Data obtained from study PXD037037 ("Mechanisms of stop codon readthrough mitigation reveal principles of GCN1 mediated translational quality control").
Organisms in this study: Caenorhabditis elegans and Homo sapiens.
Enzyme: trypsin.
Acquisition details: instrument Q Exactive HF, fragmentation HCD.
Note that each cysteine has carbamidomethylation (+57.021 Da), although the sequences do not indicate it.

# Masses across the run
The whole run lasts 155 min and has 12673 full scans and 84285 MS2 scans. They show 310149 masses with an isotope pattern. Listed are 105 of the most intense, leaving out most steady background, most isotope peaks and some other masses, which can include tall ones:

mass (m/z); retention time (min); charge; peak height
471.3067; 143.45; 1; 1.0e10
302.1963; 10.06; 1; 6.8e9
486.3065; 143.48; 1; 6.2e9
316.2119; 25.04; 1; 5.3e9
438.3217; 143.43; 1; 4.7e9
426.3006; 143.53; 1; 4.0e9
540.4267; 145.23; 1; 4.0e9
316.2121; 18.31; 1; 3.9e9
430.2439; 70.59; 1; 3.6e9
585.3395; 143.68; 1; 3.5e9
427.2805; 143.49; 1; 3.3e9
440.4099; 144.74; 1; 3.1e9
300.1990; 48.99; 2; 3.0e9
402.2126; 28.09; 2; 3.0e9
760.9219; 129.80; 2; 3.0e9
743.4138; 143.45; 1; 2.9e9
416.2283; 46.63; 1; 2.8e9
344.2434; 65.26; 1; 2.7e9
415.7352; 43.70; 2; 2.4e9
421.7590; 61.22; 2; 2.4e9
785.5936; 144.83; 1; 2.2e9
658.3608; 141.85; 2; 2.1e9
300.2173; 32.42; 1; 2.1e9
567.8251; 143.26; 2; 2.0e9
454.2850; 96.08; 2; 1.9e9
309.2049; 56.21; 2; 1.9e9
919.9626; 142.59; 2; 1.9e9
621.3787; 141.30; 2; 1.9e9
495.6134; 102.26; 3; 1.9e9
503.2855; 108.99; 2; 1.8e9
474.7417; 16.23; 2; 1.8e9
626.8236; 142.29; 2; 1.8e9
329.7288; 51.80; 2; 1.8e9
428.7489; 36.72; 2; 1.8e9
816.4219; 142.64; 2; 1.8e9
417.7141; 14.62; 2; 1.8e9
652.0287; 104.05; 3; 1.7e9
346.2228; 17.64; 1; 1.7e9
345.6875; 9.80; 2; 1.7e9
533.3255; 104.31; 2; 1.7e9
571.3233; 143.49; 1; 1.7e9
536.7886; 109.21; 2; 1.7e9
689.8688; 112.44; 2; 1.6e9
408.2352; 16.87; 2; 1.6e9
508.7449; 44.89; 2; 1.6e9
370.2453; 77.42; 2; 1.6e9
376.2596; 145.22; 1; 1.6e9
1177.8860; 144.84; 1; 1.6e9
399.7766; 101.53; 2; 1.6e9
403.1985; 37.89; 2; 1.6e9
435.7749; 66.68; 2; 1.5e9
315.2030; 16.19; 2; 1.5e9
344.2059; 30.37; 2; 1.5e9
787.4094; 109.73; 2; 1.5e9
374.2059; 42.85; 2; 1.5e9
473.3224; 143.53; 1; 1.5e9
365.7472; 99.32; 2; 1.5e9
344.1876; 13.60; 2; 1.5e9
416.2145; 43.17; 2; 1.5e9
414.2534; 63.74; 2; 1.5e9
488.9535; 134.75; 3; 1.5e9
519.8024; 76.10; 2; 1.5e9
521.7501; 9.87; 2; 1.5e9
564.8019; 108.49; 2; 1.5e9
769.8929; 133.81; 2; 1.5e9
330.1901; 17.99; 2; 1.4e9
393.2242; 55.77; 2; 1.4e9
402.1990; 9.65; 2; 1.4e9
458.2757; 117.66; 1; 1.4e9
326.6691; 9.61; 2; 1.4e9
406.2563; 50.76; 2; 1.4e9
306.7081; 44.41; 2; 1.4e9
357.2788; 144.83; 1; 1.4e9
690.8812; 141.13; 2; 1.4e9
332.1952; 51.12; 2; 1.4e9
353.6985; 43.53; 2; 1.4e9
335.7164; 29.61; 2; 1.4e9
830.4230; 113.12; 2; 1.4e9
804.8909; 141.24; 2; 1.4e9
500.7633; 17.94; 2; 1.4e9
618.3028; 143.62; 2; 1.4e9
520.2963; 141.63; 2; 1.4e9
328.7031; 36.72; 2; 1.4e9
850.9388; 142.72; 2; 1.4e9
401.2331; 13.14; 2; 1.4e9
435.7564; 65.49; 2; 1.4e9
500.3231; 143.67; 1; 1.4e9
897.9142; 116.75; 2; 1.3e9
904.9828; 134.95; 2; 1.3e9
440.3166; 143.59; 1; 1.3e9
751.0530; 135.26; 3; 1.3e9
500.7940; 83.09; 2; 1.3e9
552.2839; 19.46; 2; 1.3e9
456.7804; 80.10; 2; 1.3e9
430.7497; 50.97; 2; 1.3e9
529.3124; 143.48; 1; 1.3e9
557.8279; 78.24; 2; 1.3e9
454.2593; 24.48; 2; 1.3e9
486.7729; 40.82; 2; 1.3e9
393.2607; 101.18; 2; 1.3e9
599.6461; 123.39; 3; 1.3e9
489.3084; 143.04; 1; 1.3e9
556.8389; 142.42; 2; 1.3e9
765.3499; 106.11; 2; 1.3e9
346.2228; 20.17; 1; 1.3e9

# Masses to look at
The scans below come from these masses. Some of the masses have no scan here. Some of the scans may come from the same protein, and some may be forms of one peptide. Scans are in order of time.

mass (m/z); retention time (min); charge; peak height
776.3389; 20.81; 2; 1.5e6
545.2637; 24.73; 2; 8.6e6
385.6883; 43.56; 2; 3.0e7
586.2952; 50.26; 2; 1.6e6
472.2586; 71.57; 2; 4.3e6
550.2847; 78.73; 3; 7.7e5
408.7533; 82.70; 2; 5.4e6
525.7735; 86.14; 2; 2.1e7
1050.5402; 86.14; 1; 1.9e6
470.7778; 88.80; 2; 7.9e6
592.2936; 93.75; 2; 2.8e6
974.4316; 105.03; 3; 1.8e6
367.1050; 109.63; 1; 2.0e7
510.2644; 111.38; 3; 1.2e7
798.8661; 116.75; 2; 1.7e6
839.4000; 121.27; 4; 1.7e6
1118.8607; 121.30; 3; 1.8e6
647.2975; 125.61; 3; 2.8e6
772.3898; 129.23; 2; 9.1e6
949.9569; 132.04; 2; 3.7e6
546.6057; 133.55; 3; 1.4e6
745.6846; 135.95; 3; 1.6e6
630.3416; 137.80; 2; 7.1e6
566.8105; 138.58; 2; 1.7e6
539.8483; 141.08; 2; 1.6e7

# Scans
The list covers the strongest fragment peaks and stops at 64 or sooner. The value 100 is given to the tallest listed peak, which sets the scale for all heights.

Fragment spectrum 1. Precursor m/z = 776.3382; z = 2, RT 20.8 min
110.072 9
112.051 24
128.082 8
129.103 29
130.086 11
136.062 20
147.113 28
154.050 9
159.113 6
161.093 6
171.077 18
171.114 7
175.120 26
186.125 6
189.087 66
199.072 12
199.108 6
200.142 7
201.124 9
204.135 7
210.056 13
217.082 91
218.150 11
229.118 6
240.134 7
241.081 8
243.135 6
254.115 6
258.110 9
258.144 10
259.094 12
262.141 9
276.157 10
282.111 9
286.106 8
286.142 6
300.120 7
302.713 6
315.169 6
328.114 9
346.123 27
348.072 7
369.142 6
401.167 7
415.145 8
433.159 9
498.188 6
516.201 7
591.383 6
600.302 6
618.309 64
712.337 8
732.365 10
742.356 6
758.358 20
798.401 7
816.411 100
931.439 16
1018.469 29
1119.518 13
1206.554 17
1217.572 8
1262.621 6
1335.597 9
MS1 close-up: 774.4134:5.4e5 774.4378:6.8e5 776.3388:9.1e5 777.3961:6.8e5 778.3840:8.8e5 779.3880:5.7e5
Peptide: SEESTSDPTPSSEAK
Match probability: 0.99
From: Protein MAK10 homolog (natc-1, O17003)
Fragment assignments:
110.072 9 ?
112.051 24 ?
128.082 8 ?
129.103 29 y1-H2O
130.086 11 y1-NH3
136.062 20 ?
147.113 28 y1
154.050 9 ?
159.113 6 ?
161.093 6 ?
171.077 18 ?
171.114 7 internal PT-CO
175.120 26 ?
186.125 6 ?
189.087 66 a2
199.072 12 b2-H2O
199.108 6 internal PT
200.142 7 y2-H2O
201.124 9 y2-NH3
204.135 7 ?
210.056 13 ?
217.082 91 b2
218.150 11 y2
229.118 6 ?
240.134 7 ?
241.081 8 internal EE-H2O
243.135 6 ?
254.115 6 ?
258.110 9 ?
258.144 10 ?
259.094 12 internal EE
262.141 9 ?
276.157 10 ?
282.111 9 internal SDP-H2O
286.106 8 ?
286.142 6 internal TPS
300.120 7 internal SDP
302.713 6 ?
315.169 6 ?
328.114 9 b3-H2O
346.123 27 b3
348.072 7 ?
369.142 6 ?
401.167 7 internal TSDP
415.145 8 b4-H2O
433.159 9 b4
498.188 6 ?
516.201 7 b5-H2O
591.383 6 ?
600.302 6 y6-H2O
618.309 64 y6
712.337 8 ?
732.365 10 ?
742.356 6 ?
758.358 20 ?
798.401 7 y8-H2O
816.411 100 y8
931.439 16 y9
1018.469 29 y10
1119.518 13 y11
1206.554 17 y12
1217.572 8 ?
1262.621 6 ?
1335.597 9 y13

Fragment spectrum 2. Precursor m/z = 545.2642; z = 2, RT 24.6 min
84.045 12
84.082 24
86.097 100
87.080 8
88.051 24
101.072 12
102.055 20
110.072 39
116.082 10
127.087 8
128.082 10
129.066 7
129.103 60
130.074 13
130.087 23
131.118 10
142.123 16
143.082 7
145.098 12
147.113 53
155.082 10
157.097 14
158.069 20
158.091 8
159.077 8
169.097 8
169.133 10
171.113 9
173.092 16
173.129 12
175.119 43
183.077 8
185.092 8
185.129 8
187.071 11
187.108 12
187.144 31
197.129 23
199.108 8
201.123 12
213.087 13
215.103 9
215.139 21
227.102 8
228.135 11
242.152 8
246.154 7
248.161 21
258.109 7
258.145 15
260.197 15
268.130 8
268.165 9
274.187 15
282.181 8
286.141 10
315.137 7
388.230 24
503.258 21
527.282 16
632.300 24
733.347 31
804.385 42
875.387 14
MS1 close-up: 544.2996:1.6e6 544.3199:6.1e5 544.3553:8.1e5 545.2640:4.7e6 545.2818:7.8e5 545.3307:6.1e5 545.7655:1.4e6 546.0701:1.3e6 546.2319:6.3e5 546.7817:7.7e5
Peptide: LTGDADQDVR
Match probability: 0.90
From: Zygote defective protein 9 (zyg-9, G5EEM5)
Fragment assignments:
84.045 12 imm(Q-NH3)
84.082 24 ?
86.097 100 imm(L/I)
87.080 8 ?
88.051 24 ?
101.072 12 imm(Q)
102.055 20 ?
110.072 39 ?
116.082 10 ?
127.087 8 ?
128.082 10 ?
129.066 7 ?
129.103 60 ?
130.074 13 ?
130.087 23 ?
131.118 10 ?
142.123 16 ?
143.082 7 ?
145.098 12 ?
147.113 53 ?
155.082 10 ?
157.097 14 ?
158.069 20 ?
158.091 8 y1-NH3
159.077 8 ?
169.097 8 ?
169.133 10 ?
171.113 9 ?
173.092 16 ?
173.129 12 ?
175.119 43 y1
183.077 8 ?
185.092 8 ?
185.129 8 ?
187.071 11 ?
187.108 12 ?
187.144 31 a2
197.129 23 b2-H2O
199.108 8 ?
201.123 12 ?
213.087 13 ?
215.103 9 ?
215.139 21 b2
227.102 8 ?
228.135 11 ?
242.152 8 ?
246.154 7 ?
248.161 21 ?
258.109 7 ?
258.145 15 ?
260.197 15 ?
268.130 8 ?
268.165 9 ?
274.187 15 y2
282.181 8 ?
286.141 10 ?
315.137 7 ?
388.230 24 ?
503.258 21 ?
527.282 16 ?
632.300 24 y5
733.347 31 ?
804.385 42 ?
875.387 14 y8

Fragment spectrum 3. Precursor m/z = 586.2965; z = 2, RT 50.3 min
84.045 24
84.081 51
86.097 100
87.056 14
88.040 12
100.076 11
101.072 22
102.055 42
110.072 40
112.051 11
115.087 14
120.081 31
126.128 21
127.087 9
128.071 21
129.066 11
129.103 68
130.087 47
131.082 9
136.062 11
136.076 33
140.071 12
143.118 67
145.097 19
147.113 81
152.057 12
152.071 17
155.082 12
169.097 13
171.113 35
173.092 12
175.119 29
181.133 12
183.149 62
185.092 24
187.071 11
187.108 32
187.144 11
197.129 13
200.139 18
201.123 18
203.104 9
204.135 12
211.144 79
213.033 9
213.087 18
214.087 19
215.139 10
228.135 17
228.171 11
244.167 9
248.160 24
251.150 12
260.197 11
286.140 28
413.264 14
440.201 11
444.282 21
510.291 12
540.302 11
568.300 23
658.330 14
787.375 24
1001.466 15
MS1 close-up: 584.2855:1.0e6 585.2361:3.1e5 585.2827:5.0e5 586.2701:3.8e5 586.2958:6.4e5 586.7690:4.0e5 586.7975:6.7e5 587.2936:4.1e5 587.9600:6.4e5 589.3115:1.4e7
Peptide: GLDVECTHLK
Match probability: 0.99
From: Argonaute protein hrde-1 (hrde-1, Q09249)
Fragment assignments:
84.045 24 imm(E-H2O)
84.081 51 imm(K-NH3)
86.097 100 imm(L/I)
87.056 14 ?
88.040 12 imm(D)
100.076 11 ?
101.072 22 ?
102.055 42 imm(E)
110.072 40 imm(H)
112.051 11 ?
115.087 14 ?
120.081 31 ?
126.128 21 ?
127.087 9 ?
128.071 21 ?
129.066 11 ?
129.103 68 y1-H2O
130.087 47 y1-NH3
131.082 9 ?
136.062 11 ?
136.076 33 ?
140.071 12 ?
143.118 67 a2
145.097 19 ?
147.113 81 y1
152.057 12 ?
152.071 17 ?
155.082 12 ?
169.097 13 ?
171.113 35 b2
173.092 12 ?
175.119 29 ?
181.133 12 ?
183.149 62 ?
185.092 24 ?
187.071 11 ?
187.108 32 ?
187.144 11 ?
197.129 13 ?
200.139 18 ?
201.123 18 ?
203.104 9 ?
204.135 12 ?
211.144 79 ?
213.033 9 ?
213.087 18 ?
214.087 19 ?
215.139 10 ?
228.135 17 ?
228.171 11 ?
244.167 9 ?
248.160 24 ?
251.150 12 ?
260.197 11 y2
286.140 28 b3
413.264 14 ?
440.201 11 ?
444.282 21 ?
510.291 12 ?
540.302 11 ?
568.300 23 ?
658.330 14 y5
787.375 24 y6
1001.466 15 y8

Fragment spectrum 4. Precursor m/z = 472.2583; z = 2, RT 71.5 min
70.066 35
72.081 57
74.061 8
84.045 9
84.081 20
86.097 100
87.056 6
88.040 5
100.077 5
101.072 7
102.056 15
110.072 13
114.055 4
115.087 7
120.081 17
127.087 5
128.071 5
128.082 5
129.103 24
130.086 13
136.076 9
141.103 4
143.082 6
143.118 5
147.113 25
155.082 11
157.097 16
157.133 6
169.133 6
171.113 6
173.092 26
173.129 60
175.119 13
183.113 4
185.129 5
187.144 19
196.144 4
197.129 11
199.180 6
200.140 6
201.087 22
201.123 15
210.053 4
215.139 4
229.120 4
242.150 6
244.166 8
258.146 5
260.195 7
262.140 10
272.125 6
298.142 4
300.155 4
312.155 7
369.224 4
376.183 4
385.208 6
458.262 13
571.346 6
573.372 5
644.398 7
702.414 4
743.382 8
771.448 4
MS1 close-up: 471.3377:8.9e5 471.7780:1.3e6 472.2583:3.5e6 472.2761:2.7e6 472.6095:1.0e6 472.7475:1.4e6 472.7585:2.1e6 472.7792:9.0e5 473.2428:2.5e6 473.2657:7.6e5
Peptide: SLGDLPVDK
Match probability: 0.99
From: Neuroblastoma-amplified sequence (smgl-1, P90841)
Fragment assignments:
70.066 35 imm(P)
72.081 57 imm(V)
74.061 8 ?
84.045 9 ?
84.081 20 imm(K-NH3)
86.097 100 imm(L/I)
87.056 6 ?
88.040 5 imm(D)
100.077 5 ?
101.072 7 ?
102.056 15 ?
110.072 13 ?
114.055 4 ?
115.087 7 ?
120.081 17 ?
127.087 5 ?
128.071 5 ?
128.082 5 ?
129.103 24 y1-H2O
130.086 13 y1-NH3
136.076 9 ?
141.103 4 ?
143.082 6 ?
143.118 5 internal LG-CO
147.113 25 y1
155.082 11 ?
157.097 16 ?
157.133 6 ?
169.133 6 internal PV-CO
171.113 6 internal LG
173.092 26 ?
173.129 60 a2
175.119 13 ?
183.113 4 b2-H2O
185.129 5 ?
187.144 19 ?
196.144 4 ?
197.129 11 internal PV
199.180 6 ?
200.140 6 ?
201.087 22 ?
201.123 15 b2
210.053 4 ?
215.139 4 ?
229.120 4 internal DL
242.150 6 ?
244.166 8 ?
258.146 5 b3
260.195 7 ?
262.140 10 y2
272.125 6 ?
298.142 4 ?
300.155 4 ?
312.155 7 internal PVD
369.224 4 ?
376.183 4 ?
385.208 6 ?
458.262 13 y4
571.346 6 y5
573.372 5 ?
644.398 7 ?
702.414 4 ?
743.382 8 ?
771.448 4 ?

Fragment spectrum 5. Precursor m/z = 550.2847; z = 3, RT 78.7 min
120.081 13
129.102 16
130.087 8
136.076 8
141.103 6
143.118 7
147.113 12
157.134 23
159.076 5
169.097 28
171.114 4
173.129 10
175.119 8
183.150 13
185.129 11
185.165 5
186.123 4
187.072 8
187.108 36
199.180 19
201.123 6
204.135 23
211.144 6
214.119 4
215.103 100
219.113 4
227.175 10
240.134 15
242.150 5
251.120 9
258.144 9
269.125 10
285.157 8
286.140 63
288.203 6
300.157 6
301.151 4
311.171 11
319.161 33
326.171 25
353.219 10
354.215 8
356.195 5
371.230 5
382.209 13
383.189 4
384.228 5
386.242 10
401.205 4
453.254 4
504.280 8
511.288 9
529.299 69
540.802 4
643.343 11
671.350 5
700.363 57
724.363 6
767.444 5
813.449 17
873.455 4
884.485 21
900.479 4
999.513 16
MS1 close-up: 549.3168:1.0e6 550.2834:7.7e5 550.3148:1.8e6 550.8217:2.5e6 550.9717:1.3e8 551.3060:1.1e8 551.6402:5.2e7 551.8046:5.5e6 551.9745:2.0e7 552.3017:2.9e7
Peptide: LSPPHSEPDAISEIR with an M+1 precursor
Match probability: 0.45
From: Argonaute protein hrde-1 (hrde-1, Q09249), if the peptide is right
Fragment assignments:
120.081 13 ?
129.102 16 ?
130.087 8 ?
136.076 8 ?
141.103 6 ?
143.118 7 ?
147.113 12 ?
157.134 23 ?
159.076 5 ?
169.097 28 ?
171.114 4 ?
173.129 10 a2
175.119 8 y1
183.150 13 ?
185.129 11 ?
185.165 5 ?
186.123 4 ?
187.072 8 ?
187.108 36 ?
199.180 19 ?
201.123 6 b2
204.135 23 ?
211.144 6 ?
214.119 4 ?
215.103 100 ?
219.113 4 ?
227.175 10 ?
240.134 15 ?
242.150 5 ?
251.120 9 ?
258.144 9 ?
269.125 10 ?
285.157 8 ?
286.140 63 ?
288.203 6 y2
300.157 6 ?
301.151 4 ?
311.171 11 ?
319.161 33 ?
326.171 25 ?
353.219 10 ?
354.215 8 ?
356.195 5 ?
371.230 5 ?
382.209 13 ?
383.189 4 ?
384.228 5 ?
386.242 10 ?
401.205 4 ?
453.254 4 ?
504.280 8 y4
511.288 9 ?
529.299 69 ?
540.802 4 ?
643.343 11 ?
671.350 5 ?
700.363 57 ?
724.363 6 y13++
767.444 5 ?
813.449 17 ?
873.455 4 ?
884.485 21 ?
900.479 4 y8
999.513 16 ?

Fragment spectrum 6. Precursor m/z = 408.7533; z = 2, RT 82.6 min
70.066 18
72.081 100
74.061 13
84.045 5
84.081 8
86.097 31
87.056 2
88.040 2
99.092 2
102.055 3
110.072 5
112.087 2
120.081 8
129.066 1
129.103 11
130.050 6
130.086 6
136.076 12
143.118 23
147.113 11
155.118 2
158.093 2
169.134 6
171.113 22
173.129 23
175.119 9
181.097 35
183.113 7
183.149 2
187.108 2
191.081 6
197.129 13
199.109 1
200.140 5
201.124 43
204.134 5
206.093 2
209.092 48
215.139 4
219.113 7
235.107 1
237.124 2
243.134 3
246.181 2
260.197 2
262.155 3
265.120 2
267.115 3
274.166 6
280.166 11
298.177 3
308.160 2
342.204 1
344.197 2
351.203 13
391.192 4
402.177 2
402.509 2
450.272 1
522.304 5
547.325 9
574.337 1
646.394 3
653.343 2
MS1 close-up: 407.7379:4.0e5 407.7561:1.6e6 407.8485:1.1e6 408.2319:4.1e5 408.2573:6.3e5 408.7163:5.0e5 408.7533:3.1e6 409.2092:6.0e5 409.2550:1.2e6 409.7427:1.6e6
Peptide: AVVPVFGK
Match probability: 0.99
From: Zygote defective protein 9 (zyg-9, G5EEM5)
Fragment assignments:
70.066 18 imm(P)
72.081 100 imm(V)
74.061 13 ?
84.045 5 ?
84.081 8 imm(K-NH3)
86.097 31 ?
87.056 2 ?
88.040 2 ?
99.092 2 ?
102.055 3 ?
110.072 5 ?
112.087 2 ?
120.081 8 imm(F)
129.066 1 ?
129.103 11 y1-H2O
130.050 6 ?
130.086 6 y1-NH3
136.076 12 ?
143.118 23 a2
147.113 11 y1
155.118 2 ?
158.093 2 ?
169.134 6 ?
171.113 22 b2
173.129 23 ?
175.119 9 ?
181.097 35 ?
183.113 7 ?
183.149 2 ?
187.108 2 y2-NH3
191.081 6 ?
197.129 13 ?
199.109 1 ?
200.140 5 ?
201.124 43 ?
204.134 5 y2
206.093 2 ?
209.092 48 ?
215.139 4 ?
219.113 7 ?
235.107 1 ?
237.124 2 ?
243.134 3 ?
246.181 2 ?
260.197 2 ?
262.155 3 ?
265.120 2 ?
267.115 3 ?
274.166 6 y5++
280.166 11 ?
298.177 3 ?
308.160 2 ?
342.204 1 ?
344.197 2 internal PVF
351.203 13 y3
391.192 4 ?
402.177 2 ?
402.509 2 ?
450.272 1 y4
522.304 5 ?
547.325 9 y5
574.337 1 ?
646.394 3 y6
653.343 2 ?

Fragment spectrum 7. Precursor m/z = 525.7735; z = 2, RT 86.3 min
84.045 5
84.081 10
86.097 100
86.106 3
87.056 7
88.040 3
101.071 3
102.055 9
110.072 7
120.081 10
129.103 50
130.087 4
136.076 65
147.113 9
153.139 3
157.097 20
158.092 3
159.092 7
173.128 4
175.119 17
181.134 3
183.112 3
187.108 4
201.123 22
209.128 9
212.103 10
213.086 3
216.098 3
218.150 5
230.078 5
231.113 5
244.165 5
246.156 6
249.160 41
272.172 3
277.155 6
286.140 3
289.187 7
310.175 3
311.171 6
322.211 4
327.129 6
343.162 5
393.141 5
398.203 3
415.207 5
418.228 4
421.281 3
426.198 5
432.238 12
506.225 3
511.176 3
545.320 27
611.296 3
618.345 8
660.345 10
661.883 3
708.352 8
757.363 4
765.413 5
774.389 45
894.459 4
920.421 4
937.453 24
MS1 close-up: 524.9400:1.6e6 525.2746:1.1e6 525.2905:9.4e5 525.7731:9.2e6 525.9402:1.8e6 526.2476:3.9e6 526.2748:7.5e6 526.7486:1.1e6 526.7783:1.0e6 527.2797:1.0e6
Peptide: IYNDLWAR
Match probability: 0.99
From: Troponin I 2 (unc-27, Q9GYF1)
Fragment assignments:
84.045 5 ?
84.081 10 ?
86.097 100 imm(L/I)
86.106 3 ?
87.056 7 imm(N)
88.040 3 imm(D)
101.071 3 ?
102.055 9 ?
110.072 7 ?
120.081 10 ?
129.103 50 ?
130.087 4 ?
136.076 65 imm(Y)
147.113 9 ?
153.139 3 ?
157.097 20 ?
158.092 3 y1-NH3
159.092 7 imm(W)
173.128 4 ?
175.119 17 y1
181.134 3 ?
183.112 3 ?
187.108 4 ?
201.123 22 ?
209.128 9 ?
212.103 10 ?
213.086 3 ?
216.098 3 ?
218.150 5 ?
230.078 5 internal ND
231.113 5 ?
244.165 5 ?
246.156 6 y2
249.160 41 a2
272.172 3 ?
277.155 6 b2
286.140 3 ?
289.187 7 ?
310.175 3 ?
311.171 6 ?
322.211 4 ?
327.129 6 ?
343.162 5 internal NDL
393.141 5 internal YND
398.203 3 ?
415.207 5 y3-NH3
418.228 4 ?
421.281 3 ?
426.198 5 ?
432.238 12 y3
506.225 3 b4
511.176 3 ?
545.320 27 y4
611.296 3 ?
618.345 8 ?
660.345 10 y5
661.883 3 ?
708.352 8 ?
757.363 4 y6-NH3
765.413 5 ?
774.389 45 y6
894.459 4 ?
920.421 4 y7-NH3
937.453 24 y7

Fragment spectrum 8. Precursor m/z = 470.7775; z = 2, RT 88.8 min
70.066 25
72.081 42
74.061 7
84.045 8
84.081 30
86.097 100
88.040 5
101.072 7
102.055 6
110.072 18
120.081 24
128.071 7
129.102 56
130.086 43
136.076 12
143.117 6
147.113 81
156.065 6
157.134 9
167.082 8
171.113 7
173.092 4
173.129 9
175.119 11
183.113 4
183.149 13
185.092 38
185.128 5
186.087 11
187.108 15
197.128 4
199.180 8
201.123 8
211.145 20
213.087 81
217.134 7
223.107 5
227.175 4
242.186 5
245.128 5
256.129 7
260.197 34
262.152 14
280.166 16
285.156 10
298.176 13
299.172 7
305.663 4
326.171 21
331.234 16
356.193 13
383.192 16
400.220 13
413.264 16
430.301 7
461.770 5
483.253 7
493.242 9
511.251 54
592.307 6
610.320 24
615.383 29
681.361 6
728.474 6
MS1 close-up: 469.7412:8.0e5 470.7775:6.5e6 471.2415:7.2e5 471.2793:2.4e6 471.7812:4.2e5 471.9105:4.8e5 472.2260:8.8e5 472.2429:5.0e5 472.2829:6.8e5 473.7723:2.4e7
Peptide: LPDGIGQLK
Match probability: 0.55
From: Protein scribble homolog (SCRIB, Q14160, Homo sapiens), if the peptide is right
Fragment assignments:
70.066 25 imm(P)
72.081 42 ?
74.061 7 ?
84.045 8 imm(Q-NH3)
84.081 30 imm(K-NH3)
86.097 100 imm(L/I)
88.040 5 imm(D)
101.072 7 imm(Q)
102.055 6 ?
110.072 18 ?
120.081 24 ?
128.071 7 ?
129.102 56 y1-H2O
130.086 43 y1-NH3
136.076 12 ?
143.117 6 ?
147.113 81 y1
156.065 6 ?
157.134 9 ?
167.082 8 ?
171.113 7 ?
173.092 4 ?
173.129 9 ?
175.119 11 ?
183.113 4 ?
183.149 13 a2
185.092 38 ?
185.128 5 ?
186.087 11 ?
187.108 15 ?
197.128 4 ?
199.180 8 ?
201.123 8 ?
211.145 20 b2
213.087 81 ?
217.134 7 ?
223.107 5 ?
227.175 4 ?
242.186 5 y2-H2O
245.128 5 ?
256.129 7 ?
260.197 34 y2
262.152 14 ?
280.166 16 ?
285.156 10 ?
298.176 13 a3
299.172 7 internal IGQ
305.663 4 ?
326.171 21 b3
331.234 16 ?
356.193 13 internal GIGQ
383.192 16 b4
400.220 13 ?
413.264 16 ?
430.301 7 ?
461.770 5 p-H2O++
483.253 7 ?
493.242 9 ?
511.251 54 ?
592.307 6 ?
610.320 24 ?
615.383 29 y6
681.361 6 b7
728.474 6 ?

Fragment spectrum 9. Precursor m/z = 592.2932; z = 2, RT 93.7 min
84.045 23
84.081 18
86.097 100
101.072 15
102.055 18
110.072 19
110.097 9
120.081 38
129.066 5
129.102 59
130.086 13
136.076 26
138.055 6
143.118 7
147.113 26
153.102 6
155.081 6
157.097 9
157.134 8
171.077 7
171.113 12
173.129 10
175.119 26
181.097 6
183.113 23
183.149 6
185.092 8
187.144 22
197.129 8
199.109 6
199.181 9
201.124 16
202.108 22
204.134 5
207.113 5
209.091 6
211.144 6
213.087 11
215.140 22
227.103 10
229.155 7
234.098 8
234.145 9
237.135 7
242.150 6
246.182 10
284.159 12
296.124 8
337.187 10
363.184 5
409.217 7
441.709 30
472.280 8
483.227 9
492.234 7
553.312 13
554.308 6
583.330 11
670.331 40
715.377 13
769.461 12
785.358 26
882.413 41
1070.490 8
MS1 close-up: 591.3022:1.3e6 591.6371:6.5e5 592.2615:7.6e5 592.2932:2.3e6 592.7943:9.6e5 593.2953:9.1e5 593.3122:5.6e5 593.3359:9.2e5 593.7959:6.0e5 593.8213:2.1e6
Peptide: ISTPDGGFFSR
Match probability: 0.99
From: Neuroblastoma-amplified sequence (smgl-1, P90841)
Fragment assignments:
84.045 23 ?
84.081 18 ?
86.097 100 imm(L/I)
101.072 15 ?
102.055 18 ?
110.072 19 ?
110.097 9 ?
120.081 38 imm(F)
129.066 5 ?
129.102 59 ?
130.086 13 ?
136.076 26 ?
138.055 6 ?
143.118 7 ?
147.113 26 ?
153.102 6 ?
155.081 6 ?
157.097 9 ?
157.134 8 ?
171.077 7 ?
171.113 12 internal TP-CO
173.129 10 a2
175.119 26 y1
181.097 6 internal TP-H2O
183.113 23 b2-H2O
183.149 6 ?
185.092 8 internal PD-CO
187.144 22 ?
197.129 8 ?
199.109 6 internal TP
199.181 9 ?
201.124 16 b2
202.108 22 ?
204.134 5 ?
207.113 5 ?
209.091 6 ?
211.144 6 ?
213.087 11 internal PD
215.140 22 ?
227.103 10 ?
229.155 7 ?
234.098 8 ?
234.145 9 ?
237.135 7 ?
242.150 6 ?
246.182 10 ?
284.159 12 b3-H2O
296.124 8 ?
337.187 10 ?
363.184 5 ?
409.217 7 y3
441.709 30 y8++
472.280 8 ?
483.227 9 y9-H2O++
492.234 7 y9++
553.312 13 ?
554.308 6 ?
583.330 11 ?
670.331 40 y6
715.377 13 ?
769.461 12 ?
785.358 26 y7
882.413 41 y8
1070.490 8 y10

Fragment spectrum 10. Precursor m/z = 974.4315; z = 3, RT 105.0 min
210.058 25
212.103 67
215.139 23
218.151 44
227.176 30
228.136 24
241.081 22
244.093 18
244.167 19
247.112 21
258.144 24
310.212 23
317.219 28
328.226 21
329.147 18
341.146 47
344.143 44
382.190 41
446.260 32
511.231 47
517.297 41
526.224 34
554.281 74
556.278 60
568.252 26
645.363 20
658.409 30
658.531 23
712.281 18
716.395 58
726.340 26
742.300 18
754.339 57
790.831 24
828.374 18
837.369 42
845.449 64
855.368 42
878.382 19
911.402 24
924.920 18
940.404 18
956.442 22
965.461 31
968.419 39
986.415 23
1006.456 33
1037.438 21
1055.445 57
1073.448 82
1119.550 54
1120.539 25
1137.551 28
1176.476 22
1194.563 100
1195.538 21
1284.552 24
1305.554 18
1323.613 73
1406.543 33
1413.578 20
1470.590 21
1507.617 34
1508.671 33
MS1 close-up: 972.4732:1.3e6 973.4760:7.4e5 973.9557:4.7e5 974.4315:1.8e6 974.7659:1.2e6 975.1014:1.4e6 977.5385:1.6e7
Peptide: MLHEGWTMSPNEGQEGYEEAQAEVAK
Match probability: 0.99
From: GDT1 family protein (CELE_Y54F10AL.1, H2KZK9)
Fragment assignments:
210.058 25 ?
212.103 67 internal PN
215.139 23 ?
218.151 44 y2
227.176 30 ?
228.136 24 ?
241.081 22 ?
244.093 18 internal NE
244.167 19 ?
247.112 21 b4-H2O++
258.144 24 ?
310.212 23 ?
317.219 28 y3
328.226 21 ?
329.147 18 internal EAQ
341.146 47 internal PNE
344.143 44 ?
382.190 41 b3
446.260 32 y4
511.231 47 b4
517.297 41 y5
526.224 34 internal PNEGQ
554.281 74 ?
556.278 60 ?
568.252 26 b5
645.363 20 y6
658.409 30 ?
658.531 23 ?
712.281 18 ?
716.395 58 y7
726.340 26 y13++
742.300 18 ?
754.339 57 b6
790.831 24 b14-H2O++
828.374 18 ?
837.369 42 b7-H2O
845.449 64 y8
855.368 42 b7
878.382 19 ?
911.402 24 ?
924.920 18 y17++
940.404 18 ?
956.442 22 ?
965.461 31 ?
968.419 39 y18++
986.415 23 b8
1006.456 33 ?
1037.438 21 ?
1055.445 57 b9-H2O
1073.448 82 b9
1119.550 54 y10-H2O
1120.539 25 ?
1137.551 28 y10
1176.476 22 ?
1194.563 100 y11
1195.538 21 ?
1284.552 24 b11
1305.554 18 ?
1323.613 73 y12
1406.543 33 ?
1413.578 20 b12
1470.590 21 b13
1507.617 34 ?
1508.671 33 y14

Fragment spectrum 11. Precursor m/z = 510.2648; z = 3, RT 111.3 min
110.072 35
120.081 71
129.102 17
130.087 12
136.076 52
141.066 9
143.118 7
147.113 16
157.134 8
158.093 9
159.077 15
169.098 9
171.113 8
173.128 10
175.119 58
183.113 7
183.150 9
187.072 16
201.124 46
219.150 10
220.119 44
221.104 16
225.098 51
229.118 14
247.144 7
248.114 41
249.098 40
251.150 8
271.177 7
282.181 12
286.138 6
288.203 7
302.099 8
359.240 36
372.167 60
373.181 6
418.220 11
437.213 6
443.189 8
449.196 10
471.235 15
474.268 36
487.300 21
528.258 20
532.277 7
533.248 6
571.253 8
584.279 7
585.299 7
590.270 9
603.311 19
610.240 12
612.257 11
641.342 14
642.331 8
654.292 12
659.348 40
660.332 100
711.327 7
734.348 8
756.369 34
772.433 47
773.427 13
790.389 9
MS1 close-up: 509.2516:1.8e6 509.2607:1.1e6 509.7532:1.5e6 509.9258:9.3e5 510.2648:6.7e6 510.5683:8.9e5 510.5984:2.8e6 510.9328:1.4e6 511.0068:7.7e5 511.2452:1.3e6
Peptide: SHFVGLDIGEDAIR
Match probability: 0.99
From: Methyltransferase domain-containing protein (rips-1, O01593)
Fragment assignments:
110.072 35 imm(H)
120.081 71 imm(F)
129.102 17 ?
130.087 12 ?
136.076 52 ?
141.066 9 ?
143.118 7 internal GL-CO
147.113 16 ?
157.134 8 ?
158.093 9 y1-NH3
159.077 15 internal GE-CO
169.098 9 ?
171.113 8 internal GL
173.128 10 ?
175.119 58 y1
183.113 7 ?
183.150 9 ?
187.072 16 internal GE
201.124 46 internal LD-CO
219.150 10 internal FV-CO
220.119 44 ?
221.104 16 ?
225.098 51 b2
229.118 14 internal LD
247.144 7 internal FV
248.114 41 ?
249.098 40 ?
251.150 8 ?
271.177 7 y2-NH3
282.181 12 ?
286.138 6 internal GLD
288.203 7 y2
302.099 8 internal GED
359.240 36 y3
372.167 60 b3
373.181 6 ?
418.220 11 ?
437.213 6 ?
443.189 8 ?
449.196 10 ?
471.235 15 b4
474.268 36 y4
487.300 21 ?
528.258 20 b5
532.277 7 ?
533.248 6 ?
571.253 8 ?
584.279 7 ?
585.299 7 y5-H2O
590.270 9 ?
603.311 19 y5
610.240 12 ?
612.257 11 ?
641.342 14 b6
642.331 8 ?
654.292 12 ?
659.348 40 ?
660.332 100 y6
711.327 7 ?
734.348 8 ?
756.369 34 b7
772.433 47 ?
773.427 13 ?
790.389 9 ?

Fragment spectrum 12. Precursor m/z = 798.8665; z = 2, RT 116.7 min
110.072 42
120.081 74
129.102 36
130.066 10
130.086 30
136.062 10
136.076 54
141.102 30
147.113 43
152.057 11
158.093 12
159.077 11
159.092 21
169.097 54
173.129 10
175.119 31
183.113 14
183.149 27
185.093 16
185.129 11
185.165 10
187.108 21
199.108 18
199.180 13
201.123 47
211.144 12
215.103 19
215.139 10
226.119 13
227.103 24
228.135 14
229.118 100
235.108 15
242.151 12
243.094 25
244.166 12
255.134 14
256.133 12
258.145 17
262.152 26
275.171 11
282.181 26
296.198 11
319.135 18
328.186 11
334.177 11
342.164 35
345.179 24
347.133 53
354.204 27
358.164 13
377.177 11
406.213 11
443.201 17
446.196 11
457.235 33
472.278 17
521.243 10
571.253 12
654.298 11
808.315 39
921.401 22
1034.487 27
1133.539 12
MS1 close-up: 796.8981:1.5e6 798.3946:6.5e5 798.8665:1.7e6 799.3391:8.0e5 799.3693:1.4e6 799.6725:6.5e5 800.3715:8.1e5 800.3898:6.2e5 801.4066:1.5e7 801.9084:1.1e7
Peptide: GGDSFVLLGDDDMQK
Match probability: 0.99
From: AbLIM_anchor domain-containing protein (C30F12.5, H2KZ48)
Fragment assignments:
110.072 42 ?
120.081 74 imm(F)
129.102 36 y1-H2O
130.066 10 ?
130.086 30 y1-NH3
136.062 10 ?
136.076 54 ?
141.102 30 ?
147.113 43 y1
152.057 11 ?
158.093 12 ?
159.077 11 ?
159.092 21 ?
169.097 54 ?
173.129 10 ?
175.119 31 ?
183.113 14 ?
183.149 27 ?
185.093 16 ?
185.129 11 ?
185.165 10 ?
187.108 21 ?
199.108 18 ?
199.180 13 ?
201.123 47 ?
211.144 12 ?
215.103 19 ?
215.139 10 ?
226.119 13 ?
227.103 24 ?
228.135 14 ?
229.118 100 ?
235.108 15 ?
242.151 12 ?
243.094 25 ?
244.166 12 ?
255.134 14 ?
256.133 12 ?
258.145 17 y2-NH3
262.152 26 ?
275.171 11 y2
282.181 26 ?
296.198 11 ?
319.135 18 ?
328.186 11 ?
334.177 11 internal SFV
342.164 35 ?
345.179 24 ?
347.133 53 ?
354.204 27 ?
358.164 13 ?
377.177 11 ?
406.213 11 y3
443.201 17 ?
446.196 11 ?
457.235 33 ?
472.278 17 ?
521.243 10 y4
571.253 12 ?
654.298 11 ?
808.315 39 y7
921.401 22 y8
1034.487 27 y9
1133.539 12 y10

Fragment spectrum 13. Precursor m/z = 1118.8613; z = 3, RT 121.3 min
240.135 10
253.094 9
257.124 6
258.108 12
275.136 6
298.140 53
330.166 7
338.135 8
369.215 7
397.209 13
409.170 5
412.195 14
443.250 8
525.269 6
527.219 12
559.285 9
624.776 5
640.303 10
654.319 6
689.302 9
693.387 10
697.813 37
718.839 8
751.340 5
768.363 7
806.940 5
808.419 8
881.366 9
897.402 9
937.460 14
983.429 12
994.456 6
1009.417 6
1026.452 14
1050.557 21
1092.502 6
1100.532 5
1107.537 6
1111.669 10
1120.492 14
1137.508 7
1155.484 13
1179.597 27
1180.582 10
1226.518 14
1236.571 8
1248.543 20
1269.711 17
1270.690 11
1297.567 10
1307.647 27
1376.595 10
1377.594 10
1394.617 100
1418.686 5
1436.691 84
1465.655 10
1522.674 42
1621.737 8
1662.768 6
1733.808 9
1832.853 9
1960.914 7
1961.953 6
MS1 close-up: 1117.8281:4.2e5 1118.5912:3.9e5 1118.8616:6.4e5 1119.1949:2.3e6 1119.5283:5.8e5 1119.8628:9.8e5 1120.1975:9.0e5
Peptide: TVEIIHDELEQEPEAVGAPAAEEEQLDHQQ
Match probability: 0.99
From: Small hydrophilic protein (CELE_F43G6.10, Q9XVX2)
Fragment assignments:
240.135 10 internal APA
253.094 9 internal HD
257.124 6 y2-H2O
258.108 12 y2-NH3
275.136 6 y2
298.140 53 internal PEA
330.166 7 b3
338.135 8 ?
369.215 7 ?
397.209 13 internal PEAV
409.170 5 ?
412.195 14 y3
443.250 8 b4
525.269 6 internal PEAVGA
527.219 12 y4
559.285 9 ?
624.776 5 ?
640.303 10 y5
654.319 6 b11++
689.302 9 y12-NH3++
693.387 10 b6
697.813 37 y12++
718.839 8 b12++
751.340 5 y6-NH3
768.363 7 y6
806.940 5 ?
808.419 8 b7
881.366 9 ?
897.402 9 y7
937.460 14 b8
983.429 12 ?
994.456 6 ?
1009.417 6 y8-NH3
1026.452 14 y8
1050.557 21 b9
1092.502 6 ?
1100.532 5 b21++
1107.537 6 ?
1111.669 10 ?
1120.492 14 ?
1137.508 7 ?
1155.484 13 y9
1179.597 27 b10
1180.582 10 ?
1226.518 14 y10
1236.571 8 ?
1248.543 20 ?
1269.711 17 ?
1270.690 11 ?
1297.567 10 y11
1307.647 27 b11
1376.595 10 y12-H2O
1377.594 10 y12-NH3
1394.617 100 y12
1418.686 5 b12-H2O
1436.691 84 b12
1465.655 10 y13
1522.674 42 y14
1621.737 8 y15
1662.768 6 b14
1733.808 9 b15
1832.853 9 ?
1960.914 7 b18
1961.953 6 ?

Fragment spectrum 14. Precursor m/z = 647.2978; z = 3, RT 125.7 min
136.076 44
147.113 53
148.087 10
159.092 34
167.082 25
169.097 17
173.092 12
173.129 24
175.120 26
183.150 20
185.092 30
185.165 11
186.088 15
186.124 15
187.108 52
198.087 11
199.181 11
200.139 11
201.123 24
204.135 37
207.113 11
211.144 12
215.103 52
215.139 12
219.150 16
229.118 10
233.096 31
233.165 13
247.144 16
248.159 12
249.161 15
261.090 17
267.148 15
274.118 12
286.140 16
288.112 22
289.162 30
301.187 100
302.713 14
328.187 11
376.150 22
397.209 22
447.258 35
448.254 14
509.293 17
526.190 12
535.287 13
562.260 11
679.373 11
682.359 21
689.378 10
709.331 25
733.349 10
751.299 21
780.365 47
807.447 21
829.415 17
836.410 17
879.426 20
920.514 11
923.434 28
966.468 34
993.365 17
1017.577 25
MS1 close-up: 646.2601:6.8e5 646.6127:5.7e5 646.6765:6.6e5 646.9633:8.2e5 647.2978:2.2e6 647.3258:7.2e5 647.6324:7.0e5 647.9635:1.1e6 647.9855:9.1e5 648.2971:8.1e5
Peptide: EMPQHDSADVFFSFPGK with an M+1 precursor
Match probability: 0.99
From: Putative neurobeachin homolog (sel-2, Q19317)
Fragment assignments:
136.076 44 ?
147.113 53 y1
148.087 10 ?
159.092 34 ?
167.082 25 ?
169.097 17 ?
173.092 12 ?
173.129 24 ?
175.120 26 ?
183.150 20 ?
185.092 30 ?
185.165 11 ?
186.088 15 ?
186.124 15 y2-H2O
187.108 52 y2-NH3
198.087 11 ?
199.181 11 ?
200.139 11 ?
201.123 24 ?
204.135 37 y2
207.113 11 ?
211.144 12 ?
215.103 52 ?
215.139 12 ?
219.150 16 ?
229.118 10 ?
233.096 31 a2
233.165 13 ?
247.144 16 ?
248.159 12 ?
249.161 15 ?
261.090 17 b2
267.148 15 ?
274.118 12 ?
286.140 16 internal ADV
288.112 22 ?
289.162 30 ?
301.187 100 y3
302.713 14 ?
328.187 11 ?
376.150 22 ?
397.209 22 ?
447.258 35 ?
448.254 14 y4
509.293 17 ?
526.190 12 ?
535.287 13 y5
562.260 11 ?
679.373 11 ?
682.359 21 y6
689.378 10 ?
709.331 25 ?
733.349 10 ?
751.299 21 ?
780.365 47 ?
807.447 21 ?
829.415 17 ?
836.410 17 ?
879.426 20 ?
920.514 11 ?
923.434 28 ?
966.468 34 ?
993.365 17 b9-H2O
1017.577 25 ?

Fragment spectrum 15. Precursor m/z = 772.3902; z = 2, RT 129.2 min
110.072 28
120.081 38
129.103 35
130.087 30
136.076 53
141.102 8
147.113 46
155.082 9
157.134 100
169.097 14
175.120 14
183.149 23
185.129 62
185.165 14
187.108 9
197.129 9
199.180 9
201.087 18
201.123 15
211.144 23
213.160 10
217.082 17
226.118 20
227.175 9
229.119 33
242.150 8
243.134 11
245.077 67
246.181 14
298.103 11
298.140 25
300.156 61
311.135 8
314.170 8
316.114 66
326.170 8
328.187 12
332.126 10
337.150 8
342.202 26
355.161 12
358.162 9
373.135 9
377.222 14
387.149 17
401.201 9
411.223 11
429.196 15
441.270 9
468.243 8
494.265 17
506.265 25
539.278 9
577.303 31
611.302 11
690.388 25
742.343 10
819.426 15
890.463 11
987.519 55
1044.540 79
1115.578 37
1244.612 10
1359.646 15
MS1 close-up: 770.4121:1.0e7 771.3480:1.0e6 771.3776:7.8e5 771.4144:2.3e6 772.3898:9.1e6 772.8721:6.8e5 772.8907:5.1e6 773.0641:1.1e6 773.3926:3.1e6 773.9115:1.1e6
Peptide: ALDEAGPAEIAEMVK
Match probability: 0.99
From: Zygote defective protein 9 (zyg-9, G5EEM5)
Fragment assignments:
110.072 28 ?
120.081 38 ?
129.103 35 y1-H2O
130.087 30 y1-NH3
136.076 53 ?
141.102 8 internal PA-CO
147.113 46 y1
155.082 9 internal GP
157.134 100 a2
169.097 14 internal PA
175.120 14 ?
183.149 23 ?
185.129 62 b2
185.165 14 ?
187.108 9 ?
197.129 9 ?
199.180 9 ?
201.087 18 internal EA
201.123 15 internal LD-CO
211.144 23 ?
213.160 10 ?
217.082 17 internal DE-CO
226.118 20 internal AGP
227.175 9 ?
229.119 33 internal LD
242.150 8 ?
243.134 11 internal EI
245.077 67 internal DE
246.181 14 y2
298.103 11 internal DEA-H2O
298.140 25 internal PAE
300.156 61 b3
311.135 8 ?
314.170 8 internal AEI
316.114 66 internal DEA
326.170 8 ?
328.187 12 ?
332.126 10 internal AEM
337.150 8 ?
342.202 26 ?
355.161 12 internal EAGP
358.162 9 internal LDE
373.135 9 internal DEAG
377.222 14 y3
387.149 17 ?
401.201 9 a4
411.223 11 internal PAEI
429.196 15 b4
441.270 9 ?
468.243 8 ?
494.265 17 y9++
506.265 25 y4
539.278 9 ?
577.303 31 y5
611.302 11 internal PAEIAE
690.388 25 y6
742.343 10 ?
819.426 15 y7
890.463 11 y8
987.519 55 y9
1044.540 79 y10
1115.578 37 y11
1244.612 10 y12
1359.646 15 y13

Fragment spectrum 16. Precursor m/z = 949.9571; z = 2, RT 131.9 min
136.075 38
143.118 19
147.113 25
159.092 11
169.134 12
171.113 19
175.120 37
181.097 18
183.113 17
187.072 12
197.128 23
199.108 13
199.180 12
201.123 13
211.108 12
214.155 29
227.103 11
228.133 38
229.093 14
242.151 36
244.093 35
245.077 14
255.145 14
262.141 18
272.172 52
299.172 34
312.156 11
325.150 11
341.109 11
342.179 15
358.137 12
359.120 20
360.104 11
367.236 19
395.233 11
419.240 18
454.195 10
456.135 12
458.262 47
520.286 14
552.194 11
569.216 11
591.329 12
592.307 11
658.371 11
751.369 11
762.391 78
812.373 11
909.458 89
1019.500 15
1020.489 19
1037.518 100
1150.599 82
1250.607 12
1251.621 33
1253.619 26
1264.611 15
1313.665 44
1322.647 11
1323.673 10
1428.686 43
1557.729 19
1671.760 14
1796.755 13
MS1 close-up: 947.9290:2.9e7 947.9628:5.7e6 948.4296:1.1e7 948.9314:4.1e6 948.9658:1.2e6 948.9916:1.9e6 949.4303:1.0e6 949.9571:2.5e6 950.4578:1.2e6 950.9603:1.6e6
Peptide: LNNEDYLQFGNATFPR
Match probability: 0.99
From: Argonaute protein hrde-1 (hrde-1, Q09249)
Fragment assignments:
136.075 38 imm(Y)
143.118 19 ?
147.113 25 ?
159.092 11 ?
169.134 12 ?
171.113 19 ?
175.120 37 y1
181.097 18 ?
183.113 17 ?
187.072 12 ?
197.128 23 ?
199.108 13 ?
199.180 12 ?
201.123 13 ?
211.108 12 b2-NH3
214.155 29 internal LQ-CO
227.103 11 ?
228.133 38 b2
229.093 14 internal NN
242.151 36 internal LQ
244.093 35 internal NE
245.077 14 internal ED
255.145 14 y2-NH3
262.141 18 ?
272.172 52 y2
299.172 34 ?
312.156 11 ?
325.150 11 b3-NH3
341.109 11 internal NED-H2O
342.179 15 b3
358.137 12 internal NNE
359.120 20 internal NED
360.104 11 ?
367.236 19 ?
395.233 11 ?
419.240 18 y3
454.195 10 b4-NH3
456.135 12 ?
458.262 47 ?
520.286 14 y4
552.194 11 ?
569.216 11 b5-NH3
591.329 12 y5
592.307 11 ?
658.371 11 ?
751.369 11 ?
762.391 78 y7
812.373 11 ?
909.458 89 y8
1019.500 15 y9-H2O
1020.489 19 y9-NH3
1037.518 100 y9
1150.599 82 y10
1250.607 12 ?
1251.621 33 ?
1253.619 26 ?
1264.611 15 ?
1313.665 44 y11
1322.647 11 ?
1323.673 10 ?
1428.686 43 y12
1557.729 19 y13
1671.760 14 y14
1796.755 13 ?

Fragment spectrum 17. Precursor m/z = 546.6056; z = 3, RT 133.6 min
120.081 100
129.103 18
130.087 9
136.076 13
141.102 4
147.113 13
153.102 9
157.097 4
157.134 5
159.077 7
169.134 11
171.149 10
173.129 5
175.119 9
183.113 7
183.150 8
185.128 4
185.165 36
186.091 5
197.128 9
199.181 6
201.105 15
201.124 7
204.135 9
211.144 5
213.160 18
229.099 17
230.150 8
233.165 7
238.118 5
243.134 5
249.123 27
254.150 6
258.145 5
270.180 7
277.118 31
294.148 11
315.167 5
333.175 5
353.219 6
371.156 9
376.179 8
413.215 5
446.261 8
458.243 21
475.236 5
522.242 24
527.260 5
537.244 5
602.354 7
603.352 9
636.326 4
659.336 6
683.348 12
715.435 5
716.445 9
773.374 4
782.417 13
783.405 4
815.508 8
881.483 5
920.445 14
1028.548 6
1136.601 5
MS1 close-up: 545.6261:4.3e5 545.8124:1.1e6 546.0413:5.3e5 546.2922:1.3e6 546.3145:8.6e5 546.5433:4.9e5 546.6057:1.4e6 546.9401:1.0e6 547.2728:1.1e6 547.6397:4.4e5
Peptide: FGGLHFFNPVPMM[Oxidation]K
Match probability: 0.80
Alternatives: FGGLHFFNPVPM[Oxidation]MK (0.05)
The doubt is over which residue is modified.
From: Probable 3-hydroxyacyl-CoA dehydrogenase B0272.3 (B0272.3, P41938)
Fragment assignments, assuming the first:
120.081 100 imm(F)
129.103 18 y1-H2O
130.087 9 y1-NH3
136.076 13 ?
141.102 4 ?
147.113 13 y1
153.102 9 ?
157.097 4 ?
157.134 5 ?
159.077 7 ?
169.134 11 ?
171.149 10 ?
173.129 5 ?
175.119 9 ?
183.113 7 ?
183.150 8 ?
185.128 4 ?
185.165 36 ?
186.091 5 ?
197.128 9 ?
199.181 6 ?
201.105 15 ?
201.124 7 ?
204.135 9 ?
211.144 5 ?
213.160 18 ?
229.099 17 ?
230.150 8 y2-CH4SO
233.165 7 ?
238.118 5 ?
243.134 5 ?
249.123 27 ?
254.150 6 ?
258.145 5 ?
270.180 7 ?
277.118 31 y2-NH3
294.148 11 y2
315.167 5 ?
333.175 5 ?
353.219 6 ?
371.156 9 ?
376.179 8 ?
413.215 5 ?
446.261 8 ?
458.243 21 y4-CH4SO
475.236 5 ?
522.242 24 y4
527.260 5 ?
537.244 5 ?
602.354 7 ?
603.352 9 ?
636.326 4 ?
659.336 6 b6
683.348 12 ?
715.435 5 ?
716.445 9 ?
773.374 4 ?
782.417 13 ?
783.405 4 ?
815.508 8 ?
881.483 5 ?
920.445 14 b8
1028.548 6 ?
1136.601 5 ?
Likely interfering peptide: FEVLGVLEGK, charge 2, m/z 545.81; its peaks: y2 204.135, y3 333.175, y4 446.261, y6 602.354, y7 715.435

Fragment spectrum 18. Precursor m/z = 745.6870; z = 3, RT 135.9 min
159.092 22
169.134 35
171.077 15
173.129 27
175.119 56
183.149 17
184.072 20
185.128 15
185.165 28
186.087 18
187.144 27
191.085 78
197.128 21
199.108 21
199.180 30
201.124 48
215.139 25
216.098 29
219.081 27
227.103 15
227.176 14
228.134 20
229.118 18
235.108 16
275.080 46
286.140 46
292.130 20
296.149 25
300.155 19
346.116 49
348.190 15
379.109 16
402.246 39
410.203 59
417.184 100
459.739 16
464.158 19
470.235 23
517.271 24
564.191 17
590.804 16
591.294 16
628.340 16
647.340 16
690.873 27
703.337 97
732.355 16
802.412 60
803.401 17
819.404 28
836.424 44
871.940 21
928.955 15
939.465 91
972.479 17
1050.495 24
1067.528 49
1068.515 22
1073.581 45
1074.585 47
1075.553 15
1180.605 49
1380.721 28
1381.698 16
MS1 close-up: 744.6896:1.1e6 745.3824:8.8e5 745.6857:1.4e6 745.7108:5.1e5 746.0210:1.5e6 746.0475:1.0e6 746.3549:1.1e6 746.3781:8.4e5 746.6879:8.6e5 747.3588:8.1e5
Peptide: SMCNAYQSIIQHVGEDINR
Match probability: 0.90
From: GTP cyclohydrolase 1 (cat-4, Q19980)
Fragment assignments:
159.092 22 ?
169.134 35 ?
171.077 15 ?
173.129 27 internal SI-CO
175.119 56 y1
183.149 17 ?
184.072 20 ?
185.128 15 ?
185.165 28 ?
186.087 18 internal NA
187.144 27 ?
191.085 78 a2
197.128 21 ?
199.108 21 ?
199.180 30 internal II-CO
201.124 48 internal SI
215.139 25 ?
216.098 29 internal QS
219.081 27 b2
227.103 15 ?
227.176 14 internal II
228.134 20 internal IN
229.118 18 internal DI
235.108 16 internal AY
275.080 46 internal CN
286.140 46 internal VGE
292.130 20 internal YQ
296.149 25 ?
300.155 19 ?
346.116 49 internal CNA
348.190 15 ?
379.109 16 b3
402.246 39 y3
410.203 59 ?
417.184 100 ?
459.739 16 ?
464.158 19 ?
470.235 23 y8++
517.271 24 y4
564.191 17 b5
590.804 16 y10++
591.294 16 ?
628.340 16 ?
647.340 16 y11++
690.873 27 y12++
703.337 97 y6
732.355 16 ?
802.412 60 y7
803.401 17 ?
819.404 28 ?
836.424 44 y14++
871.940 21 y15++
928.955 15 y16++
939.465 91 y8
972.479 17 ?
1050.495 24 y9-NH3
1067.528 49 y9
1068.515 22 ?
1073.581 45 ?
1074.585 47 ?
1075.553 15 ?
1180.605 49 y10
1380.721 28 y12
1381.698 16 ?

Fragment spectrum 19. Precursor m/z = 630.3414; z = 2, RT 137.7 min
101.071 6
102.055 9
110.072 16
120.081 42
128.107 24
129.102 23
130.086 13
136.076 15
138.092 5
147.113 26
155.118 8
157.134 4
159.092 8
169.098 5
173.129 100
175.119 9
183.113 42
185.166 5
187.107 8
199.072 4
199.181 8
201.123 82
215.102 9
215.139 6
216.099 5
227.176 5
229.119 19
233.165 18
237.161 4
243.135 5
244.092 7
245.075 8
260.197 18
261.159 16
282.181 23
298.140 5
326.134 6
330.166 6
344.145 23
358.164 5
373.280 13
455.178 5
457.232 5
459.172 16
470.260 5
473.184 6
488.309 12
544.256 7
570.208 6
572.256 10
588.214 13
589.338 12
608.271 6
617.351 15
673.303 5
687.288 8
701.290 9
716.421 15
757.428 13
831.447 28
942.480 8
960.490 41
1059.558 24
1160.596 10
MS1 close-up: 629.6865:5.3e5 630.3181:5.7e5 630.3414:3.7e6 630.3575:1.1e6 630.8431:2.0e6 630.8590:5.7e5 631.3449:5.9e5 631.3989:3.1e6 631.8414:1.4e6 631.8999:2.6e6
Peptide: VTVEDVEDILK
Match probability: 0.99
From: Neuroblastoma-amplified sequence (smgl-1, P90841)
Fragment assignments:
101.071 6 ?
102.055 9 imm(E)
110.072 16 ?
120.081 42 ?
128.107 24 ?
129.102 23 y1-H2O
130.086 13 y1-NH3
136.076 15 ?
138.092 5 ?
147.113 26 y1
155.118 8 ?
157.134 4 ?
159.092 8 ?
169.098 5 ?
173.129 100 a2
175.119 9 ?
183.113 42 b2-H2O
185.166 5 ?
187.107 8 internal DV-CO
199.072 4 ?
199.181 8 internal IL-CO
201.123 82 b2
215.102 9 internal DV
215.139 6 ?
216.099 5 ?
227.176 5 internal IL
229.119 19 internal VE
233.165 18 ?
237.161 4 ?
243.135 5 ?
244.092 7 ?
245.075 8 internal ED
260.197 18 y2
261.159 16 ?
282.181 23 b3-H2O
298.140 5 ?
326.134 6 internal VED-H2O
330.166 6 internal TVE
344.145 23 internal VED
358.164 5 ?
373.280 13 y3
455.178 5 ?
457.232 5 internal VEDI
459.172 16 internal DVED
470.260 5 ?
473.184 6 ?
488.309 12 y4
544.256 7 b5
570.208 6 ?
572.256 10 ?
588.214 13 ?
589.338 12 ?
608.271 6 ?
617.351 15 y5
673.303 5 ?
687.288 8 ?
701.290 9 ?
716.421 15 y6
757.428 13 ?
831.447 28 y7
942.480 8 y8-H2O
960.490 41 y8
1059.558 24 y9
1160.596 10 y10

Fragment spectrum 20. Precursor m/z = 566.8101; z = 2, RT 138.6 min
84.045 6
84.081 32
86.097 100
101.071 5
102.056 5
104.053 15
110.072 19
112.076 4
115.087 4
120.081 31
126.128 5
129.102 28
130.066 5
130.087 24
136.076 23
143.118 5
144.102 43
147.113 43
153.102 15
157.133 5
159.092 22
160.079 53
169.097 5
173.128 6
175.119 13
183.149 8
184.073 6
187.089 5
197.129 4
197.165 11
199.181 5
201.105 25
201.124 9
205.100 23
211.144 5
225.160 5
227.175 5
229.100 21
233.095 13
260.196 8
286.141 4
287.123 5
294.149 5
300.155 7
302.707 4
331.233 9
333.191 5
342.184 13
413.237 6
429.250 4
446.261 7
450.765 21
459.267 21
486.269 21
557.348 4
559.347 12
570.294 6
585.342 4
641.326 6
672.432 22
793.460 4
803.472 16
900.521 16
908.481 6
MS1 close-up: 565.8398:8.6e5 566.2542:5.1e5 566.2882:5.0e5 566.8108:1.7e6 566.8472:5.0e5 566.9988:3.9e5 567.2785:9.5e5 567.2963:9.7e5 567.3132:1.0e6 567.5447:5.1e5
Peptide: MTPMLLDALK
Match probability: 0.99
From: Zygote defective protein 9 (zyg-9, G5EEM5)
Fragment assignments:
84.045 6 ?
84.081 32 imm(K-NH3)
86.097 100 imm(L/I)
101.071 5 ?
102.056 5 ?
104.053 15 imm(M)
110.072 19 ?
112.076 4 ?
115.087 4 ?
120.081 31 ?
126.128 5 ?
129.102 28 y1-H2O
130.066 5 ?
130.087 24 y1-NH3
136.076 23 ?
143.118 5 ?
144.102 43 ?
147.113 43 y1
153.102 15 ?
157.133 5 ?
159.092 22 ?
160.079 53 ?
169.097 5 ?
173.128 6 ?
175.119 13 ?
183.149 8 ?
184.073 6 ?
187.089 5 ?
197.129 4 ?
197.165 11 ?
199.181 5 ?
201.105 25 ?
201.124 9 ?
205.100 23 a2
211.144 5 ?
225.160 5 ?
227.175 5 ?
229.100 21 ?
233.095 13 b2
260.196 8 y2
286.141 4 ?
287.123 5 ?
294.149 5 ?
300.155 7 internal LDA
302.707 4 ?
331.233 9 y3
333.191 5 ?
342.184 13 internal PML
413.237 6 internal LLDA
429.250 4 ?
446.261 7 y4
450.765 21 y8++
459.267 21 ?
486.269 21 ?
557.348 4 ?
559.347 12 y5
570.294 6 internal PMLLD
585.342 4 ?
641.326 6 ?
672.432 22 y6
793.460 4 ?
803.472 16 y7
900.521 16 y8
908.481 6 ?

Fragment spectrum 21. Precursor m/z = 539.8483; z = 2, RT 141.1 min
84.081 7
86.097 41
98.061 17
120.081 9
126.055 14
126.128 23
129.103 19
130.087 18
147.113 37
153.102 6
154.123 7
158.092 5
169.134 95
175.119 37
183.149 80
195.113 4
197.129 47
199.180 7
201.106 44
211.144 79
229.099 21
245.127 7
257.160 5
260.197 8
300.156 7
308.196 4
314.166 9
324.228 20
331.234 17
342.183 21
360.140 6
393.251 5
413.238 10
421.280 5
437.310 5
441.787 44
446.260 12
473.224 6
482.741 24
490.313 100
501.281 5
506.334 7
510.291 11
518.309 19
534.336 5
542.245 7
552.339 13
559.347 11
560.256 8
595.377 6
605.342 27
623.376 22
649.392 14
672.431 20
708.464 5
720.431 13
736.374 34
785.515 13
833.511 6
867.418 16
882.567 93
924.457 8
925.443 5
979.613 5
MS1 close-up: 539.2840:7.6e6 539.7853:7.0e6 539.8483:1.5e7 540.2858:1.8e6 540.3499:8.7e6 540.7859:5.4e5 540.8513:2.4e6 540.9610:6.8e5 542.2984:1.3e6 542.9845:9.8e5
Peptide: VPPLLLDAIK
Match probability: 0.99
From: Neuroblastoma-amplified sequence (smgl-1, P90841)
Fragment assignments:
84.081 7 imm(K-NH3)
86.097 41 imm(L/I)
98.061 17 ?
120.081 9 ?
126.055 14 ?
126.128 23 ?
129.103 19 y1-H2O
130.087 18 y1-NH3
147.113 37 y1
153.102 6 ?
154.123 7 ?
158.092 5 ?
169.134 95 a2
175.119 37 ?
183.149 80 internal PL-CO
195.113 4 internal PP
197.129 47 b2
199.180 7 ?
201.106 44 ?
211.144 79 internal PL
229.099 21 ?
245.127 7 ?
257.160 5 ?
260.197 8 y2
300.156 7 internal LDA
308.196 4 internal PPL
314.166 9 ?
324.228 20 internal PLL
331.234 17 y3
342.183 21 ?
360.140 6 ?
393.251 5 ?
413.238 10 internal LLDA
421.280 5 internal PPLL
437.310 5 internal PLLL
441.787 44 y8++
446.260 12 y4
473.224 6 ?
482.741 24 ?
490.313 100 y9++
501.281 5 ?
506.334 7 ?
510.291 11 ?
518.309 19 ?
534.336 5 ?
542.245 7 ?
552.339 13 internal PLLLD
559.347 11 y5
560.256 8 ?
595.377 6 ?
605.342 27 ?
623.376 22 internal PLLLDA
649.392 14 internal PPLLLD
672.431 20 y6
708.464 5 ?
720.431 13 ?
736.374 34 ?
785.515 13 y7
833.511 6 ?
867.418 16 ?
882.567 93 y8
924.457 8 ?
925.443 5 ?
979.613 5 y9

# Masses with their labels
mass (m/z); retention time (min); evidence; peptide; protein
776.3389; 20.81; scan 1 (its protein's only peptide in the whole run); SEESTSDPTPSSEAK; natc-1 (rests on one peptide)
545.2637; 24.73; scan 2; LTGDADQDVR; zyg-9
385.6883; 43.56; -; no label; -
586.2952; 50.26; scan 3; GLDVECTHLK; hrde-1
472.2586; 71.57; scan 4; SLGDLPVDK; smgl-1
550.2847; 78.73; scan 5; LSPPHSEPDAISEIR with an M+1 precursor (only a guess); hrde-1, if the peptide is right
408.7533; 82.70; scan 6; AVVPVFGK; zyg-9
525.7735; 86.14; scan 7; IYNDLWAR; unc-27
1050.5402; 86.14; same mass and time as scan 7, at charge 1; IYNDLWAR; unc-27
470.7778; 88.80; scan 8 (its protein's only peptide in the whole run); LPDGIGQLK (uncertain); SCRIB, if the peptide is right (rests on one peptide)
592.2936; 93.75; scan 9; ISTPDGGFFSR; smgl-1
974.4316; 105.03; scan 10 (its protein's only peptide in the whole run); MLHEGWTMSPNEGQEGYEEAQAEVAK; GDT1 family protein (H2KZK9) (rests on one peptide)
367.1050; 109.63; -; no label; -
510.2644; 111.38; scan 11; SHFVGLDIGEDAIR; rips-1
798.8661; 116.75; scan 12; GGDSFVLLGDDDMQK; C30F12.5
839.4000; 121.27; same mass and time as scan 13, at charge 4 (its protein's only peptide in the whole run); TVEIIHDELEQEPEAVGAPAAEEEQLDHQQ; Small hydrophilic protein (Q9XVX2) (rests on one peptide)
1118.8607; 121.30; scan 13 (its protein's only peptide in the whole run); TVEIIHDELEQEPEAVGAPAAEEEQLDHQQ; Small hydrophilic protein (Q9XVX2) (rests on one peptide)
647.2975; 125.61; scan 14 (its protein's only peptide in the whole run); EMPQHDSADVFFSFPGK with an M+1 precursor; sel-2 (rests on one peptide)
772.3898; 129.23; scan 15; ALDEAGPAEIAEMVK; zyg-9
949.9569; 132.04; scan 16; LNNEDYLQFGNATFPR; hrde-1
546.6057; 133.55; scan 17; FGGLHFFNPVPMM[Oxidation]K (site uncertain); B0272.3
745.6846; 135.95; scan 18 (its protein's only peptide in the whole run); SMCNAYQSIIQHVGEDINR; cat-4 (rests on one peptide)
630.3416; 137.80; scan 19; VTVEDVEDILK; smgl-1
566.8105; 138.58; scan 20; MTPMLLDALK; zyg-9
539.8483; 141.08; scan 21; VPPLLLDAIK; smgl-1

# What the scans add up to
- Scans 2, 6, 15 and 20: 4 peptides of Zygote defective protein 9 (zyg-9, G5EEM5). These scans cover residues 178-195, 523-537 and 769-778 of its 1415 residues.
- Scans 3 and 16: 2 peptides of Argonaute protein hrde-1 (hrde-1, Q09249). These scans cover residues 227-242 and 400-409 of its 1032 residues. Scan 5 may belong here too.
- Scans 4, 9, 19 and 21: 4 peptides of Neuroblastoma-amplified sequence (smgl-1, P90841). These scans cover residues 255-265, 502-512, 854-862 and 1561-1570 of its 1615 residues.